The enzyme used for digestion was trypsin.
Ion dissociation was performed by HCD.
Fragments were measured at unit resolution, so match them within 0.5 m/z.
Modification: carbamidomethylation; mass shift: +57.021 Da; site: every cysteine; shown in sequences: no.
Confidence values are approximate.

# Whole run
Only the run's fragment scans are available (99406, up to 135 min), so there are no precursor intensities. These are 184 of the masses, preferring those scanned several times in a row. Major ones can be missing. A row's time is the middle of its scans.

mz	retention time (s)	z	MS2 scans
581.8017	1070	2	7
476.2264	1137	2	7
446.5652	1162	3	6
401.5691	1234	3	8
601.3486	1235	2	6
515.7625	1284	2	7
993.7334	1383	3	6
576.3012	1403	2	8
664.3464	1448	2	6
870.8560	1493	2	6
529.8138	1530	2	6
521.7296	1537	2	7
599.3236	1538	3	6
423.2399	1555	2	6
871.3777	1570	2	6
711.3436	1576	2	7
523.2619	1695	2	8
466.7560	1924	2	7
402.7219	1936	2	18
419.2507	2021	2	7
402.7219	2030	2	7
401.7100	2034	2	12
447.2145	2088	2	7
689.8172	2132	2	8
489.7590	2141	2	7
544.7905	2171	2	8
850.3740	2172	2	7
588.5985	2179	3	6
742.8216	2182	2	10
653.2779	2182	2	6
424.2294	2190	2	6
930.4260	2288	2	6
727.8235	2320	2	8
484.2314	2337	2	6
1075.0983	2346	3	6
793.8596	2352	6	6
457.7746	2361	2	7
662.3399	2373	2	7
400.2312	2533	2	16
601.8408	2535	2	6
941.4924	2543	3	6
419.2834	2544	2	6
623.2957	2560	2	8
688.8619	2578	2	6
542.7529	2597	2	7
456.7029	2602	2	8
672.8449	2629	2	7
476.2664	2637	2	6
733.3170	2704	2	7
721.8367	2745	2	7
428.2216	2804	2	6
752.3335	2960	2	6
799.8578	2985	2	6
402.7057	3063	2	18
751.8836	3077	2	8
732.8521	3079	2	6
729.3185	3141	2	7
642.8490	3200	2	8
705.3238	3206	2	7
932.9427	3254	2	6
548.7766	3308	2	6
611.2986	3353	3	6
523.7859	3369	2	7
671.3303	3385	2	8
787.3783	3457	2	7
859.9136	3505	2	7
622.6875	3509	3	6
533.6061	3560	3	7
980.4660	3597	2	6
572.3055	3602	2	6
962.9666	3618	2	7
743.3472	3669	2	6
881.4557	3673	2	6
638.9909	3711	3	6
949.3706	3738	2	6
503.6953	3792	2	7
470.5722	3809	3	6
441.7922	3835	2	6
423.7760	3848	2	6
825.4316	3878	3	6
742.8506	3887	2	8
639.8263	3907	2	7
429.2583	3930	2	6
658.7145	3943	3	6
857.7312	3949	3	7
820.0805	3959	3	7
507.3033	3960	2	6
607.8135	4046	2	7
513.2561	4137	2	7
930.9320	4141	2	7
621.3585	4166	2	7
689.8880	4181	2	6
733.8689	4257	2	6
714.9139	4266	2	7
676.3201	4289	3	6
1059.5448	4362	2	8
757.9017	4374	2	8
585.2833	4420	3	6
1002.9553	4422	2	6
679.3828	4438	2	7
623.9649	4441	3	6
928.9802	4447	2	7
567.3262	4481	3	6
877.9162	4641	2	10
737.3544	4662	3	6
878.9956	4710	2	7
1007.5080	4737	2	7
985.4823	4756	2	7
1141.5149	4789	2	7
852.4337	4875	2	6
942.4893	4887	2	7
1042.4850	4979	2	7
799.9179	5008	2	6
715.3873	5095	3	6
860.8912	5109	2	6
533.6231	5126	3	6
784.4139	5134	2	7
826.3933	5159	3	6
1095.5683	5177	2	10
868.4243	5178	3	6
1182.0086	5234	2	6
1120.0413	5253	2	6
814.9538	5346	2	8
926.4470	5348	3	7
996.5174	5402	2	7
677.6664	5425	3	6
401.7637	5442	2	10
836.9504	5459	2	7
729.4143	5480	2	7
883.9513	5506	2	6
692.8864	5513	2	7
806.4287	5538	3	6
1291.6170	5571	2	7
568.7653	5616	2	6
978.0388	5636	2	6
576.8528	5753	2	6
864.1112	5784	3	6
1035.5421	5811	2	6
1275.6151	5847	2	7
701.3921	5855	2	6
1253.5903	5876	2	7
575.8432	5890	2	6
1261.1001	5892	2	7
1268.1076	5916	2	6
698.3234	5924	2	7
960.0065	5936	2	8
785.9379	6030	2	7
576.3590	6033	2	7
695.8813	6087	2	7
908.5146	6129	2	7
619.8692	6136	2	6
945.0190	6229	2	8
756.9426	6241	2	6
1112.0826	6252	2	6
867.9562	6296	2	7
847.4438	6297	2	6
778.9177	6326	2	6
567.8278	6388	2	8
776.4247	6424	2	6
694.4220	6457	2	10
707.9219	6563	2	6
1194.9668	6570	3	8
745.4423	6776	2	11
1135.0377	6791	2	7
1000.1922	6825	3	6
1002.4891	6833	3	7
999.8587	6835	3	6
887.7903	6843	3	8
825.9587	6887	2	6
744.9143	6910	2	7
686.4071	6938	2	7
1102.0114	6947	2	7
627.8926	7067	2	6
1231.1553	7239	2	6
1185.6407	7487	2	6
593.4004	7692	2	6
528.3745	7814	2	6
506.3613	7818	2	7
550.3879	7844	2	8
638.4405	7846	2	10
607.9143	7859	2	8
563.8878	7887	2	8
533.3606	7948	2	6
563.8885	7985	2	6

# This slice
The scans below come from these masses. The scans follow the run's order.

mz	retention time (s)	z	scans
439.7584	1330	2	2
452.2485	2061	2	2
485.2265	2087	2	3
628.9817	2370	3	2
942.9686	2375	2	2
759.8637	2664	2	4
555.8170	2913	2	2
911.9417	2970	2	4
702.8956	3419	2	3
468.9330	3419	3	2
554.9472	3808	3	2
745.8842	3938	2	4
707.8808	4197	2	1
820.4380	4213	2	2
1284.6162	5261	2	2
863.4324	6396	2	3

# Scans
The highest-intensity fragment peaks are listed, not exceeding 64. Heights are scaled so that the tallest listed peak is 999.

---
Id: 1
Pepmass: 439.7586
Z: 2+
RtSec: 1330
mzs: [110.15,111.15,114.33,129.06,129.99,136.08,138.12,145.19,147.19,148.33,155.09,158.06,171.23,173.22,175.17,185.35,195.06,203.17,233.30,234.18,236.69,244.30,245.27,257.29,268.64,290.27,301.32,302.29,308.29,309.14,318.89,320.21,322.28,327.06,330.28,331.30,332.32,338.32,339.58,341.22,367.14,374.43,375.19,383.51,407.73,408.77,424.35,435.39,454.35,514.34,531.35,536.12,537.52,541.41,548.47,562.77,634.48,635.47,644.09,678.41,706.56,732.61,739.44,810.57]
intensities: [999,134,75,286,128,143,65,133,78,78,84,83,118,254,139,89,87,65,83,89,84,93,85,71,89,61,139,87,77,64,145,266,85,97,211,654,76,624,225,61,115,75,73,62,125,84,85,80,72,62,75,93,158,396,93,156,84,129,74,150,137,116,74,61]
Candidate: SLHPLPSK (98%)
Ions assigned: 147.19 [y1+], 234.18 [y2+], 331.30 [y3+], 541.41 [y5+], 678.41 [y6+], 338.32 [b3+], 435.39 [b4+], 548.47 [b5+], 732.61 [b7+], 320.21 [b3-H2O+], 531.35 [b5-NH3+], 173.22 [a2+], 110.15 [imm. H]

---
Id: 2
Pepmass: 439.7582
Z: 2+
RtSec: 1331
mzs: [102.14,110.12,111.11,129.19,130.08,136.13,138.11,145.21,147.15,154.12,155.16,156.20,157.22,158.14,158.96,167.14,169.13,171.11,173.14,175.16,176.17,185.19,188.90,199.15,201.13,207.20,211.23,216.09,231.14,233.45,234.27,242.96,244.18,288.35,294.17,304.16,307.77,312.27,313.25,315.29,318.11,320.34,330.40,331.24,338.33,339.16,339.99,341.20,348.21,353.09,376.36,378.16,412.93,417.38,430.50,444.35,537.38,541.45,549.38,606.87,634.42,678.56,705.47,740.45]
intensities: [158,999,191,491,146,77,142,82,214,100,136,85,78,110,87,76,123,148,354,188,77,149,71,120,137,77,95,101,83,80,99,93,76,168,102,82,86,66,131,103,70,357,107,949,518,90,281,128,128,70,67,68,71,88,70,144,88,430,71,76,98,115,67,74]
The same precursor as scan 1 and at about the same time. The peaks in common include that scan's b3+, y1+, y2+, y3+, y5+ and y6+.
Candidate: SLHPLPSK (99%)
Ions assigned: 147.15 [y1+], 234.27 [y2+], 331.24 [y3+], 444.35 [y4+], 541.45 [y5+], 678.56 [y6+], 339.99 [y6++], 201.13 [b2+], 338.33 [b3+], 129.19 [y1-H2O+], 313.25 [y3-H2O+], 320.34 [b3-H2O+], 173.14 [a2+], 110.12 [imm. H]

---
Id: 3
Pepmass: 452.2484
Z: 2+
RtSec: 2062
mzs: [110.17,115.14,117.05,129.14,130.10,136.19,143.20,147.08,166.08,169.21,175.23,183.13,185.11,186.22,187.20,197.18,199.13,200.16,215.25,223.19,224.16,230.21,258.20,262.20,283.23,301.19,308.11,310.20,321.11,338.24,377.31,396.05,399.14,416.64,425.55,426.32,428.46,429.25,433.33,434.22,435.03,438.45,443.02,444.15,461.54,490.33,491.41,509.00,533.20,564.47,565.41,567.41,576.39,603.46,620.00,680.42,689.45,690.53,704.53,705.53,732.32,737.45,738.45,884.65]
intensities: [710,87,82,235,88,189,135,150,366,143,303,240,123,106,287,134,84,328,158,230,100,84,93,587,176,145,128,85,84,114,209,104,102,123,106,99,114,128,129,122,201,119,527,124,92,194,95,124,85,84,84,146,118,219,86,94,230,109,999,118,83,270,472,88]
Candidate: AQTLLDSR (99%)
Ions assigned: 175.23 [y1+], 262.20 [y2+], 377.31 [y3+], 490.33 [y4+], 603.46 [y5+], 704.53 [y6+], 200.16 [b2+], 301.19 [b3+], 183.13 [b2-NH3+], 283.23 [b3-H2O+], 443.02 [p-H2O++], 705.53 [y6+ M+1]

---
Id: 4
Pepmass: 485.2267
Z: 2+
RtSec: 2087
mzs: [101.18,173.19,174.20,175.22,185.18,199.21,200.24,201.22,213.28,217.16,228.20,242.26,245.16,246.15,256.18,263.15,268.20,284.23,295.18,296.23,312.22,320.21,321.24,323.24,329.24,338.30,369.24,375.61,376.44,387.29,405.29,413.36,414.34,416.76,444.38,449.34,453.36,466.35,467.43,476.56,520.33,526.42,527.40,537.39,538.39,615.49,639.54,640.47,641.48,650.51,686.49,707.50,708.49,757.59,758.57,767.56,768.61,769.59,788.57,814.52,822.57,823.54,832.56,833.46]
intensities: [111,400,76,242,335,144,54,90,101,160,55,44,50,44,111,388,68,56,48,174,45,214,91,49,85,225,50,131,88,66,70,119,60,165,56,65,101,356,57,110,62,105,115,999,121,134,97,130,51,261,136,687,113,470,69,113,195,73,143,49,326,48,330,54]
Candidate: M[+15.9949]DGLAQYR (99%)
Ions assigned: 175.22 [y1+], 338.30 [y2+], 466.35 [y3+], 537.39 [y4+], 650.51 [y5+], 707.50 [y6+], 822.57 [y7+], 263.15 [b2+], 320.21 [b3+], 449.34 [y3-NH3+], 520.33 [y4-NH3+], 245.16 [b2-H2O+], 405.29 [a4+], 476.56 [p-H2O++], 467.43 [y3+ M+1], 538.39 [y4+ M+1], 708.49 [y6+ M+1], 823.54 [y7+ M+1]

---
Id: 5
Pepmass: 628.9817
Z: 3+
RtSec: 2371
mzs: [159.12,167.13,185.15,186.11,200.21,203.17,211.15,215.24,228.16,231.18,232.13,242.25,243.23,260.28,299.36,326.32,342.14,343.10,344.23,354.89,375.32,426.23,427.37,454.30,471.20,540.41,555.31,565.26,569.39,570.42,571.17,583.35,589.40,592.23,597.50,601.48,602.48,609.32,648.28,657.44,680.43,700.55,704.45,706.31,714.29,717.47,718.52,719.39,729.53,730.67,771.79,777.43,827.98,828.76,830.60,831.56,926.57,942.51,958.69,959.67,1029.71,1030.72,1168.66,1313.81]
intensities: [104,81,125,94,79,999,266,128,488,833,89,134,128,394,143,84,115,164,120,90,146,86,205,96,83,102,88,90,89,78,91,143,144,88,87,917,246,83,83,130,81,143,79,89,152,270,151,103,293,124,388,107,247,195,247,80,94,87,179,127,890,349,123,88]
Candidate: TELNNNQDQVKPEDLK (99%)
Ions assigned: 260.28 [y2+], 375.32 [y3+], 601.48 [y5+], 729.53 [y6+], 1313.81 [y11+], 657.44 [y11++], 771.79 [y13++], 827.98 [y14++], 231.18 [b2+], 242.25 [y2-H2O+], 583.35 [y5-H2O+], 326.32 [b3-H2O+], 555.31 [b5-NH3+], 203.17 [a2+], 602.48 [y5+ M+1], 730.67 [y6+ M+1]

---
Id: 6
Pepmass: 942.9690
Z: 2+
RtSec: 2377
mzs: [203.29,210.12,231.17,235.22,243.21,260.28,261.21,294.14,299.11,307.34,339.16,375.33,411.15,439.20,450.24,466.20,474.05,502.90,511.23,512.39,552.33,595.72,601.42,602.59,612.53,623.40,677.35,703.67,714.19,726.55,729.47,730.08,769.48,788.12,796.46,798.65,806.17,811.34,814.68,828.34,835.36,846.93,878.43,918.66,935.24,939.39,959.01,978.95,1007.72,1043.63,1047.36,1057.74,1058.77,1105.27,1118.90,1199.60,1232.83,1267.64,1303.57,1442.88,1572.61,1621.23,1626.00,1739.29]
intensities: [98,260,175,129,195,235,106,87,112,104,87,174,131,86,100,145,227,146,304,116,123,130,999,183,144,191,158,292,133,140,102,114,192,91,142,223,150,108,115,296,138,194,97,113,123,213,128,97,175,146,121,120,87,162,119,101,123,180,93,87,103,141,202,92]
The same neutral mass as scan 5, in a different charge state and at about the same time. Recurring here: scan 5's b2+, y2+, y3+, y5+ and y6+.
Candidate: TELNNNQDQVKPEDLK (99%)
Ions assigned: 260.28 [y2+], 375.33 [y3+], 601.42 [y5+], 729.47 [y6+], 1199.60 [y10+], 231.17 [b2+], 243.21 [y2-NH3+], 796.46 [b7-H2O+], 1267.64 [b11-NH3+], 203.29 [a2+], 602.59 [y5+ M+1]

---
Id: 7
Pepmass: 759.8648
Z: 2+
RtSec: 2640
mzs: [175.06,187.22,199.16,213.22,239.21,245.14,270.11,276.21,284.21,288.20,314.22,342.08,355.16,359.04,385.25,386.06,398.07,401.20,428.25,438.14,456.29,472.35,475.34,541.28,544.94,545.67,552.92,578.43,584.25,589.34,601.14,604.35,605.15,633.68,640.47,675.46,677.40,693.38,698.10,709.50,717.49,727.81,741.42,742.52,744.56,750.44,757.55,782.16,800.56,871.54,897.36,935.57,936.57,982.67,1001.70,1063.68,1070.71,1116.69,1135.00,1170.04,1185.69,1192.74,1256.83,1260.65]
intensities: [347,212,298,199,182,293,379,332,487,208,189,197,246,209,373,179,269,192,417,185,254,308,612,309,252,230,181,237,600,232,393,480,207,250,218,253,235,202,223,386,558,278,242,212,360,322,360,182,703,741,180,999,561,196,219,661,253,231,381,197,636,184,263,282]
Candidate: TPADAQAM[+15.9949]IEAGATR (99%)
Ions assigned: 175.06 [y1+], 276.21 [y2+], 475.34 [y5+], 604.35 [y6+], 717.49 [y7+], 935.57 [y9+], 1063.68 [y10+], 709.50 [y14++], 199.16 [b2+], 270.11 [b3+], 385.25 [b4+], 456.29 [b5+], 584.25 [b6+], 428.25 [a5+], 750.44 [p-H2O++], 936.57 [y9+ M+1]

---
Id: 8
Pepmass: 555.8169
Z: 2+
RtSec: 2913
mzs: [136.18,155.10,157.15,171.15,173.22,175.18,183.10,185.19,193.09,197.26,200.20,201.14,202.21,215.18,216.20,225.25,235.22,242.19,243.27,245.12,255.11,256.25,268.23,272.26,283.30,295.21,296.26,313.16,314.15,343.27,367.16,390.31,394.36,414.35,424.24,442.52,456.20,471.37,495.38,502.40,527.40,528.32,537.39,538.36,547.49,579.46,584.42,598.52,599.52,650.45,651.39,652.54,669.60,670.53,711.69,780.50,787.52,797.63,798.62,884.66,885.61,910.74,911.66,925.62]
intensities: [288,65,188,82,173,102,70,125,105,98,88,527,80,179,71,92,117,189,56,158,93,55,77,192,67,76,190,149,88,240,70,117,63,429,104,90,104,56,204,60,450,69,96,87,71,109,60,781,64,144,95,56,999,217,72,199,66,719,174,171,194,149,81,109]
Candidate: EAIQAAIAAPR (99%)
Ions assigned: 175.18 [y1+], 272.26 [y2+], 343.27 [y3+], 414.35 [y4+], 527.40 [y5+], 598.52 [y6+], 669.60 [y7+], 797.63 [y8+], 910.74 [y9+], 201.14 [b2+], 584.42 [b6+], 157.15 [y1-H2O+], 780.50 [y8-NH3+], 183.10 [b2-H2O+], 296.26 [b3-H2O+], 424.24 [b4-H2O+], 495.38 [b5-H2O+], 173.22 [a2+], 528.32 [y5+ M+1], 599.52 [y6+ M+1], 670.53 [y7+ M+1], 798.62 [y8+ M+1], 911.66 [y9+ M+1]

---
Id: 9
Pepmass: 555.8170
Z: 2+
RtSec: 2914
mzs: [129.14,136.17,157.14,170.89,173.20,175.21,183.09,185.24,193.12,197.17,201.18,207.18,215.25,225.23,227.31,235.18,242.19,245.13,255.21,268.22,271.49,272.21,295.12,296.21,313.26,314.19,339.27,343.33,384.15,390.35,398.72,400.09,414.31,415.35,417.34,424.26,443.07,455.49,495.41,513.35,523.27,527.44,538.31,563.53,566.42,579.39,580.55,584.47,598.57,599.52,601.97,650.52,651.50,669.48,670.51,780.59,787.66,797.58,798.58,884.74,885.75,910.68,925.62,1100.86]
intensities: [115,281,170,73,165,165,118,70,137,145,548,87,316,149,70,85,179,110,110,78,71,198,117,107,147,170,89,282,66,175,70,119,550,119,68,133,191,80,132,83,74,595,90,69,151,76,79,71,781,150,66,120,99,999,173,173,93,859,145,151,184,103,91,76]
The same precursor as scan 8 and at about the same time. Shared peaks include that scan's y2+, y3+, y4+, y5+, y6+, y7+, y8+ and y9+.
Candidate: EAIQAAIAAPR (99%)
Ions assigned: 175.21 [y1+], 272.21 [y2+], 343.33 [y3+], 414.31 [y4+], 527.44 [y5+], 598.57 [y6+], 669.48 [y7+], 797.58 [y8+], 910.68 [y9+], 201.18 [b2+], 314.19 [b3+], 513.35 [b5+], 584.47 [b6+], 157.14 [y1-H2O+], 255.21 [y2-NH3+], 183.09 [b2-H2O+], 424.26 [b4-H2O+], 495.41 [b5-H2O+], 566.42 [b6-H2O+], 173.20 [a2+], 415.35 [y4+ M+1], 599.52 [y6+ M+1], 670.51 [y7+ M+1], 798.58 [y8+ M+1]

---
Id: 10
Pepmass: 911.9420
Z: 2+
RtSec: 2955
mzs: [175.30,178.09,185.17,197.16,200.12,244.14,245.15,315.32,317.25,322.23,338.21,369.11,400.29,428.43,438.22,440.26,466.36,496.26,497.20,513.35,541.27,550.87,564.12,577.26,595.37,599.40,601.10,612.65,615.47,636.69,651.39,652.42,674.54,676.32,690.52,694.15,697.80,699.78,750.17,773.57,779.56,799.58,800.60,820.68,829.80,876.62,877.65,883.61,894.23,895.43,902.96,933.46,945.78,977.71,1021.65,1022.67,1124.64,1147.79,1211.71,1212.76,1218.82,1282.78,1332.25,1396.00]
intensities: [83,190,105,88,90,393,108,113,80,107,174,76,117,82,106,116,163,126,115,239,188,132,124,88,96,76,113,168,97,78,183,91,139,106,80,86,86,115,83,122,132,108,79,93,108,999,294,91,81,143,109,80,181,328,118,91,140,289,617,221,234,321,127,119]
Candidate: LAENLASM[+15.9949]TPQGQQYR (99%)
Ions assigned: 175.30 [y1+], 338.21 [y2+], 466.36 [y3+], 651.39 [y5+], 779.56 [y6+], 876.62 [y7+], 977.71 [y8+], 1124.64 [y9+], 1211.71 [y10+], 1282.78 [y11+], 185.17 [b2+], 428.43 [b4+], 595.37 [b6-NH3+], 400.29 [a4+], 513.35 [a5+], 902.96 [p-H2O++], 652.42 [y5+ M+1], 877.65 [y7+ M+1], 1212.76 [y10+ M+1]

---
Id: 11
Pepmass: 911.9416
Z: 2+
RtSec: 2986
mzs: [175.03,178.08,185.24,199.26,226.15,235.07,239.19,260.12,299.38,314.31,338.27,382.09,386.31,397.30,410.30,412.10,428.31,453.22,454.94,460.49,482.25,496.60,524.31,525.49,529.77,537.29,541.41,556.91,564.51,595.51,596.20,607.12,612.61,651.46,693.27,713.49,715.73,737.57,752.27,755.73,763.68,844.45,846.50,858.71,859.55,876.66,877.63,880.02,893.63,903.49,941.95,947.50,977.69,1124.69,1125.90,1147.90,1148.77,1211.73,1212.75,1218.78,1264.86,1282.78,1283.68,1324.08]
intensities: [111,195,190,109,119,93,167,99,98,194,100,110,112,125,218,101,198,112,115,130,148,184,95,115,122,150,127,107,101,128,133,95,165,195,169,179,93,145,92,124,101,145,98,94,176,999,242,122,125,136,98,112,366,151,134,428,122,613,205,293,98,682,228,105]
The same precursor as scan 10. The peaks in common include that scan's b4+, y2+, y5+, y7+, y8+, y9+, y10+ and y11+.
Candidate: LAENLASM[+15.9949]TPQGQQYR (99%)
Ions assigned: 338.27 [y2+], 651.46 [y5+], 876.66 [y7+], 977.69 [y8+], 1124.69 [y9+], 1211.73 [y10+], 1282.78 [y11+], 755.73 [y13++], 185.24 [b2+], 314.31 [b3+], 428.31 [b4+], 541.41 [b5+], 612.61 [b6+], 846.50 [b8+], 947.50 [b9+], 859.55 [y7-NH3+], 410.30 [b4-H2O+], 595.51 [b6-NH3+], 877.63 [y7+ M+1], 1283.68 [y11+ M+1]

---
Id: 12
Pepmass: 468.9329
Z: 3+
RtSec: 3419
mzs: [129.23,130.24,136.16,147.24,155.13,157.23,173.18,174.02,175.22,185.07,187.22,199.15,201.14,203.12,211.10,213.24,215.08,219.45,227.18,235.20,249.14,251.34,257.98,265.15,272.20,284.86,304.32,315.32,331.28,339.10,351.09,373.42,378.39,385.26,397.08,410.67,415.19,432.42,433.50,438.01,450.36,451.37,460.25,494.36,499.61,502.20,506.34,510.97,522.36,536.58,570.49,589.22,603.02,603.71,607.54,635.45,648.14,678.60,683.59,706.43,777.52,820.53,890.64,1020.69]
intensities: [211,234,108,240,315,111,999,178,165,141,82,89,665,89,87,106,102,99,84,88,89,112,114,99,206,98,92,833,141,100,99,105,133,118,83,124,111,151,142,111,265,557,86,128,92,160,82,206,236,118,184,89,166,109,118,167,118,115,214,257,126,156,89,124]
Candidate: AEALAEHLAALPAK (99%)
Ions assigned: 147.24 [y1+], 315.32 [y3+], 570.49 [y6+], 683.59 [y7+], 820.53 [y8+], 1020.69 [y10+], 510.97 [y10++], 603.02 [y12++], 201.14 [b2+], 272.20 [b3+], 385.26 [b4+], 129.23 [y1-H2O+], 130.24 [y1-NH3+], 173.18 [a2+]

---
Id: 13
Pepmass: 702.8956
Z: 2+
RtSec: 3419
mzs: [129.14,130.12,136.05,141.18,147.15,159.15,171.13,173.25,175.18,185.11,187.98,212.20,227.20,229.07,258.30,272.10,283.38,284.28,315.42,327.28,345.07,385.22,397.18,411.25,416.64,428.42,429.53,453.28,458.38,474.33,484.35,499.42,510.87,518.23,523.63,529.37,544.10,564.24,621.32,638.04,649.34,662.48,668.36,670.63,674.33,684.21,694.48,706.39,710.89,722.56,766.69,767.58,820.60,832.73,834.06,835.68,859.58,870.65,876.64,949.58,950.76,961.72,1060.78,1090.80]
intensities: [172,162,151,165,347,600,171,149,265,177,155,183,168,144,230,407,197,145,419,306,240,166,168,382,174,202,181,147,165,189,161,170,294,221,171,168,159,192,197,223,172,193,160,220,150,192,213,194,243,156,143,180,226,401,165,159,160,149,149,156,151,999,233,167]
The same neutral mass as scan 12, at another charge and at about the same time. Shared peaks include scan 12's b3+, b4+, y1+, y3+, y8+ and y10++.
Candidate: AEALAEHLAALPAK (99%)
Ions assigned: 147.15 [y1+], 315.42 [y3+], 428.42 [y4+], 499.42 [y5+], 820.60 [y8+], 949.58 [y9+], 510.87 [y10++], 272.10 [b3+], 385.22 [b4+], 722.56 [b7+], 835.68 [b8+], 1090.80 [b11+], 129.14 [y1-H2O+], 173.25 [a2+], 411.25 [y8++ or y4-NH3+]

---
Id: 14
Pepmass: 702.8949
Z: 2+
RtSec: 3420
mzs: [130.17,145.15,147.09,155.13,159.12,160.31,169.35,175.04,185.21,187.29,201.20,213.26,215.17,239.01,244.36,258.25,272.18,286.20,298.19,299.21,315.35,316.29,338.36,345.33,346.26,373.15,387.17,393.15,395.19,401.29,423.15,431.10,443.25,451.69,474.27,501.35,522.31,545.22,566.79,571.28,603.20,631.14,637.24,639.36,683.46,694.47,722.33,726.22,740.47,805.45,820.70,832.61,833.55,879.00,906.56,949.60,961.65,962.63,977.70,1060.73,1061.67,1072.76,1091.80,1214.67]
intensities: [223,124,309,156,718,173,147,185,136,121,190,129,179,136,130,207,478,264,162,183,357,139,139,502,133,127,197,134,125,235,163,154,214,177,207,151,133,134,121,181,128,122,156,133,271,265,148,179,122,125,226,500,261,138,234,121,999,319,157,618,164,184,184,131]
Same precursor as scan 13 and at about the same time. The peaks in common include that scan's b3+, b7+, y1+, y3+, y8+ and y9+.
Candidate: AEALAEHLAALPAK (99%)
Ions assigned: 147.09 [y1+], 315.35 [y3+], 683.46 [y7+], 820.70 [y8+], 949.60 [y9+], 603.20 [y12++], 201.20 [b2+], 272.18 [b3+], 722.33 [b7+], 906.56 [b9+], 977.70 [b10+], 130.17 [y1-NH3+], 298.19 [y3-NH3+], 1072.76 [b11-H2O+], 244.36 [a3+]

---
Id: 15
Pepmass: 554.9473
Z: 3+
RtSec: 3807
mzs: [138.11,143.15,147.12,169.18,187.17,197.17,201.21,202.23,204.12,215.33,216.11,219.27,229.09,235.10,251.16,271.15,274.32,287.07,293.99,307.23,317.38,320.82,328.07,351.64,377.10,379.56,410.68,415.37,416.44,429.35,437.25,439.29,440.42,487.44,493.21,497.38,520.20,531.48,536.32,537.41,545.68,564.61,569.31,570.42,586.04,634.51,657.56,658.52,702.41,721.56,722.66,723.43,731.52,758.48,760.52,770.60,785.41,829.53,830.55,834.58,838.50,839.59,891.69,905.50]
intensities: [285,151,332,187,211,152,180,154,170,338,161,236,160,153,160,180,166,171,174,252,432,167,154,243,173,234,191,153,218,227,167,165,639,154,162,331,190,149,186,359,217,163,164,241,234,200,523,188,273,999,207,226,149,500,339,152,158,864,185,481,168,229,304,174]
Candidate: HSNTFGGGALSM[+15.9949]AVGLK (99%)
Ions assigned: 147.12 [y1+], 317.38 [y3+], 416.44 [y4+], 487.44 [y5+], 634.51 [y6+], 721.56 [y7+], 834.58 [y8+], 440.42 [b4+], 758.48 [b8+], 829.53 [b9+], 415.37 [b9++], 702.41 [b15++], 570.42 [b5-NH3+], 722.66 [y7+ M+1], 830.55 [b9+ M+1]

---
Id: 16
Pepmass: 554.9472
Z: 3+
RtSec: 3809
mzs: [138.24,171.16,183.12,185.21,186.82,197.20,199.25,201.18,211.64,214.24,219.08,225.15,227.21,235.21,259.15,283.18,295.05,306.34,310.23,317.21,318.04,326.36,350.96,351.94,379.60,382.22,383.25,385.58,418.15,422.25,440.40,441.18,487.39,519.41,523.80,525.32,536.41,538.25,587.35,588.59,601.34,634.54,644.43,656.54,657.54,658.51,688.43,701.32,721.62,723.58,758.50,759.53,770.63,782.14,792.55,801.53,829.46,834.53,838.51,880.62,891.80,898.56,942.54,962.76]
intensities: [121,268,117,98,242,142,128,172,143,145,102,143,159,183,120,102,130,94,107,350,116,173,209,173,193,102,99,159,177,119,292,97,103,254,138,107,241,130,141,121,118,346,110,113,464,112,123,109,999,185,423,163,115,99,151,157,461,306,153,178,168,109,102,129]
Same precursor as scan 15 and at about the same time. The peaks in common include scan 15's b4+, b8+, b9+, y3+, y5+, y6+, y7+ and y8+.
Candidate: HSNTFGGGALSM[+15.9949]AVGLK (99%)
Ions assigned: 317.21 [y3+], 487.39 [y5+], 634.54 [y6+], 721.62 [y7+], 834.53 [y8+], 418.15 [y8++], 962.76 [y10+], 225.15 [b2+], 440.40 [b4+], 587.35 [b5+], 644.43 [b6+], 701.32 [b7+], 758.50 [b8+], 829.46 [b9+], 942.54 [b10+], 422.25 [b4-H2O+], 197.20 [a2+], 759.53 [b8+ M+1]

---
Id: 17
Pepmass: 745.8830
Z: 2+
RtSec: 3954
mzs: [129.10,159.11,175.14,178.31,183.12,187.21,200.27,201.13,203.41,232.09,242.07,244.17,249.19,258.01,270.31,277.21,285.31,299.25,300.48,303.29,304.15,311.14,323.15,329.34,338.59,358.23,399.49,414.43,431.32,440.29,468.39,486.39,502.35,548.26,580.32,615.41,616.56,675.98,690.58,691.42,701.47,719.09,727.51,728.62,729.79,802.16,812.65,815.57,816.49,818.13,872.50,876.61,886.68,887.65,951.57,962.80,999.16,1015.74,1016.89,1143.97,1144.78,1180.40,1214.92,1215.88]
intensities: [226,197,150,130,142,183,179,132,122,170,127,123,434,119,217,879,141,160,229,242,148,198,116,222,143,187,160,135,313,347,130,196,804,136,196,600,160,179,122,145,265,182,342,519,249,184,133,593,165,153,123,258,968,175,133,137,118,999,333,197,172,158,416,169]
Candidate: FEAQEASIIAQAGR (99%)
Ions assigned: 175.14 [y1+], 232.09 [y2+], 303.29 [y3+], 431.32 [y4+], 502.35 [y5+], 615.41 [y6+], 728.62 [y7+], 815.57 [y8+], 886.68 [y9+], 1015.74 [y10+], 1143.97 [y11+], 1214.92 [y12+], 277.21 [b2+], 876.61 [b8+], 285.31 [y3-H2O+], 414.43 [y4-NH3+], 249.19 [a2+], 616.56 [y6+ M+1], 729.79 [y7+ M+1], 816.49 [y8+ M+1], 887.65 [y9+ M+1], 1016.89 [y10+ M+1], 1144.78 [y11+ M+1], 1215.88 [y12+ M+1]

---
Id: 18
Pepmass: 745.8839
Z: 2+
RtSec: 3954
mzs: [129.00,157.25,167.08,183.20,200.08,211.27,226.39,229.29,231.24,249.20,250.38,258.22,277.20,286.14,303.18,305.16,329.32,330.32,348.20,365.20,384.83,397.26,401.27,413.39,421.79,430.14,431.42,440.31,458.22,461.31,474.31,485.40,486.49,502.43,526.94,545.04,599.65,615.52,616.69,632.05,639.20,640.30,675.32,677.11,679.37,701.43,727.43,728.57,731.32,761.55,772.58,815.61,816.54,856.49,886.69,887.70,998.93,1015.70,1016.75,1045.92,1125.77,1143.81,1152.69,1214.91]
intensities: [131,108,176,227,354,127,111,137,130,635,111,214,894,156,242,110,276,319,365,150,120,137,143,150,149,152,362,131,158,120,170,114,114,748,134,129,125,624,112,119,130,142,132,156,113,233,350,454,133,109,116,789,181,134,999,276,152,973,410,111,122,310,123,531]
Same precursor as scan 17 and at about the same time. The peaks in common include scan 17's y5+, y6+, y7+, y8+, y9+, y10+, y11+ and y12+.
Candidate: FEAQEASIIAQAGR (99%)
Ions assigned: 303.18 [y3+], 431.42 [y4+], 502.43 [y5+], 615.52 [y6+], 728.57 [y7+], 815.61 [y8+], 886.69 [y9+], 1015.70 [y10+], 1143.81 [y11+], 1214.91 [y12+], 277.20 [b2+], 348.20 [b3+], 157.25 [y1-H2O+], 413.39 [y4-H2O+], 485.40 [y5-NH3+], 1125.77 [y11-H2O+], 330.32 [b3-H2O+], 249.20 [a2+], 616.69 [y6+ M+1], 816.54 [y8+ M+1], 887.70 [y9+ M+1], 1016.75 [y10+ M+1]

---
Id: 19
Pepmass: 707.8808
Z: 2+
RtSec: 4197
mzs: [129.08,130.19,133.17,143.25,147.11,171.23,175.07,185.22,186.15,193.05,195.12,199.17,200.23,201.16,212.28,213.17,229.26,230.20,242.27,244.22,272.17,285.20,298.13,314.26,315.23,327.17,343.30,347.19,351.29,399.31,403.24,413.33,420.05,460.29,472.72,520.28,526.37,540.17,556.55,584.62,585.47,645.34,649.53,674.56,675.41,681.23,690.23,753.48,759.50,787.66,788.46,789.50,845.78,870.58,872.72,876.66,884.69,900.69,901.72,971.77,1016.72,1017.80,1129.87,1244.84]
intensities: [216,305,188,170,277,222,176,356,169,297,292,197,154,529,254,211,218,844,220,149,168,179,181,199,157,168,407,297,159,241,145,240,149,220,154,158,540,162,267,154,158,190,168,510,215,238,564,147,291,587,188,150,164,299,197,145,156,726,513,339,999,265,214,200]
Candidate: EATPGKEIEAITR (60%)
Ions assigned: 175.07 [y1+], 460.29 [y4+], 1016.72 [y9+], 201.16 [b2+], 399.31 [b4+], 1017.80 [y9+ M+1]

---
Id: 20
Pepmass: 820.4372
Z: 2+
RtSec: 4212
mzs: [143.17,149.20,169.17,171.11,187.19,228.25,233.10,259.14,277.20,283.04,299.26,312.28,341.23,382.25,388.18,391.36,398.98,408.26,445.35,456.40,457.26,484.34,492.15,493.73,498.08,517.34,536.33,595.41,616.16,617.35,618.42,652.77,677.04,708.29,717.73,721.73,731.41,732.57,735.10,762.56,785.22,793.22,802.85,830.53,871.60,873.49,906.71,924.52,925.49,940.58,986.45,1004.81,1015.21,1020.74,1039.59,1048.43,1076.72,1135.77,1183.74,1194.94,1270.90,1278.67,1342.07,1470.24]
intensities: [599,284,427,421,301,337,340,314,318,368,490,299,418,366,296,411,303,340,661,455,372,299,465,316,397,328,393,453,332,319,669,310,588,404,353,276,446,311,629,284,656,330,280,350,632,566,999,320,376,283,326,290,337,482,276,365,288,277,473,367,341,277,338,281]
Candidate: AVQASYNPTIATLYK (99%)
Ions assigned: 595.41 [y5+], 708.29 [y6+], 906.71 [y8+], 1020.74 [y9+], 1183.74 [y10+], 1270.90 [y11+], 1342.07 [y12+], 785.22 [y14++], 171.11 [b2+], 299.26 [b3+], 143.17 [a2+]

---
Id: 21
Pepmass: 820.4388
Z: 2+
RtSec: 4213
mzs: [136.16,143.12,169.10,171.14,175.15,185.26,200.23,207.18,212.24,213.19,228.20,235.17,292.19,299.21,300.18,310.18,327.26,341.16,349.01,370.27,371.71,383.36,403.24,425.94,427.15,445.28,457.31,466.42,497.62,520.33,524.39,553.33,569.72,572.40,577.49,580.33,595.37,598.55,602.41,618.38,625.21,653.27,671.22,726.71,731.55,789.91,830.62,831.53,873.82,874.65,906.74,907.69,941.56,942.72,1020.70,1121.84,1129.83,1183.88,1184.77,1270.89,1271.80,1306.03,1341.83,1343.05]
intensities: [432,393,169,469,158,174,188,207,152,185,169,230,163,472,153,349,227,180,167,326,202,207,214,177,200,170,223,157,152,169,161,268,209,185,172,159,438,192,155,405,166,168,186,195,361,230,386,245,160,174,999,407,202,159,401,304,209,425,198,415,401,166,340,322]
Same precursor as scan 20 and at about the same time. The peaks in common include scan 20's b2+, b3+, y5+, y8+, y9+, y10+, y11+ and y12+.
Candidate: AVQASYNPTIATLYK (99%)
Ions assigned: 310.18 [y2+], 524.39 [y4+], 595.37 [y5+], 906.74 [y8+], 1020.70 [y9+], 1183.88 [y10+], 1270.89 [y11+], 1341.83 [y12+], 171.14 [b2+], 299.21 [b3+], 370.27 [b4+], 457.31 [b5+], 292.19 [y2-H2O+], 577.49 [y5-H2O+], 602.41 [b6-H2O+], 143.12 [a2+], 136.16 [imm. Y], 907.69 [y8+ M+1], 1184.77 [y10+ M+1], 1271.80 [y11+ M+1]

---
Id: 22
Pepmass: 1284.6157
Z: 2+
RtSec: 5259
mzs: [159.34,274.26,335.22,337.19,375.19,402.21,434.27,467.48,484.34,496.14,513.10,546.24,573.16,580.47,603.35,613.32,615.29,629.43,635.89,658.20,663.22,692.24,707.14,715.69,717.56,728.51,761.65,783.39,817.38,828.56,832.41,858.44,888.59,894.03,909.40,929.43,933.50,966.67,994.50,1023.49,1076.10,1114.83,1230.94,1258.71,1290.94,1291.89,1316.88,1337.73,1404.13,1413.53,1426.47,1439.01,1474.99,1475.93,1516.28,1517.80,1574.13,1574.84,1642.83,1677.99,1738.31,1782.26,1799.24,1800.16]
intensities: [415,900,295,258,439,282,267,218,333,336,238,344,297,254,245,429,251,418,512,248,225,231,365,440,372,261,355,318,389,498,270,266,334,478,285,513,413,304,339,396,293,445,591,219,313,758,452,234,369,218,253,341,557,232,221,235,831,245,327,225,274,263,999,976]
Candidate: SAFSM[+15.9949]TEPQVASSDATNIEAQIVR (90%)
Ions assigned: 274.26 [y2+], 715.69 [y6+], 828.56 [y7+], 1114.83 [y10+], 1316.88 [y12+], 1404.13 [y13+], 1474.99 [y14+], 1574.13 [y15+], 1799.24 [y17+], 159.34 [b2+], 1782.26 [y17-NH3+], 1475.93 [y14+ M+1], 1800.16 [y17+ M+1]

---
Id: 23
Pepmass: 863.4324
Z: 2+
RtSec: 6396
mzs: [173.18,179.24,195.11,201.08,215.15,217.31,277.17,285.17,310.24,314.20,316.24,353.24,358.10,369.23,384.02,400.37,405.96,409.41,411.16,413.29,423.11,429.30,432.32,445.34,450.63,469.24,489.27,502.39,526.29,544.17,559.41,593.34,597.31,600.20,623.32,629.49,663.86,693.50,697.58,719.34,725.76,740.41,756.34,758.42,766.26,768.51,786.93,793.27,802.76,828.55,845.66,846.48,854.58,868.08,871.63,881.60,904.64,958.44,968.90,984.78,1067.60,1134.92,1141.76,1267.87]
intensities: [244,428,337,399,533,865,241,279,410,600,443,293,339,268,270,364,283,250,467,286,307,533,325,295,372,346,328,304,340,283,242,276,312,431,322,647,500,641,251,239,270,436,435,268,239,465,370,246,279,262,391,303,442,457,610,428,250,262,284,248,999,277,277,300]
Candidate: VDPFSIGELEITDYK (99%)
Ions assigned: 310.24 [y2+], 526.29 [y4+], 768.51 [y6+], 881.60 [y7+], 1067.60 [y9+], 1267.87 [y11+], 215.15 [b2+], 958.44 [b9+], 854.58 [p-H2O++]

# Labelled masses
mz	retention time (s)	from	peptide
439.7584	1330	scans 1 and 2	SLHPLPSK
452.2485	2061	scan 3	AQTLLDSR
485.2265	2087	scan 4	M[+15.9949]DGLAQYR
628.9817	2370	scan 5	TELNNNQDQVKPEDLK
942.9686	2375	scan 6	TELNNNQDQVKPEDLK
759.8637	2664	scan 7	TPADAQAM[+15.9949]IEAGATR
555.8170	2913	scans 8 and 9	EAIQAAIAAPR
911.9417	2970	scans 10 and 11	LAENLASM[+15.9949]TPQGQQYR
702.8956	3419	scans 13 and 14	AEALAEHLAALPAK
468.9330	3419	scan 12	AEALAEHLAALPAK
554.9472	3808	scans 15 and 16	HSNTFGGGALSM[+15.9949]AVGLK
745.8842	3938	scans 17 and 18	FEAQEASIIAQAGR
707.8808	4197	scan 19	EATPGKEIEAITR (uncertain)
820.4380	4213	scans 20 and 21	AVQASYNPTIATLYK
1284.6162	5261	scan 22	SAFSM[+15.9949]TEPQVASSDATNIEAQIVR
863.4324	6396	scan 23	VDPFSIGELEITDYK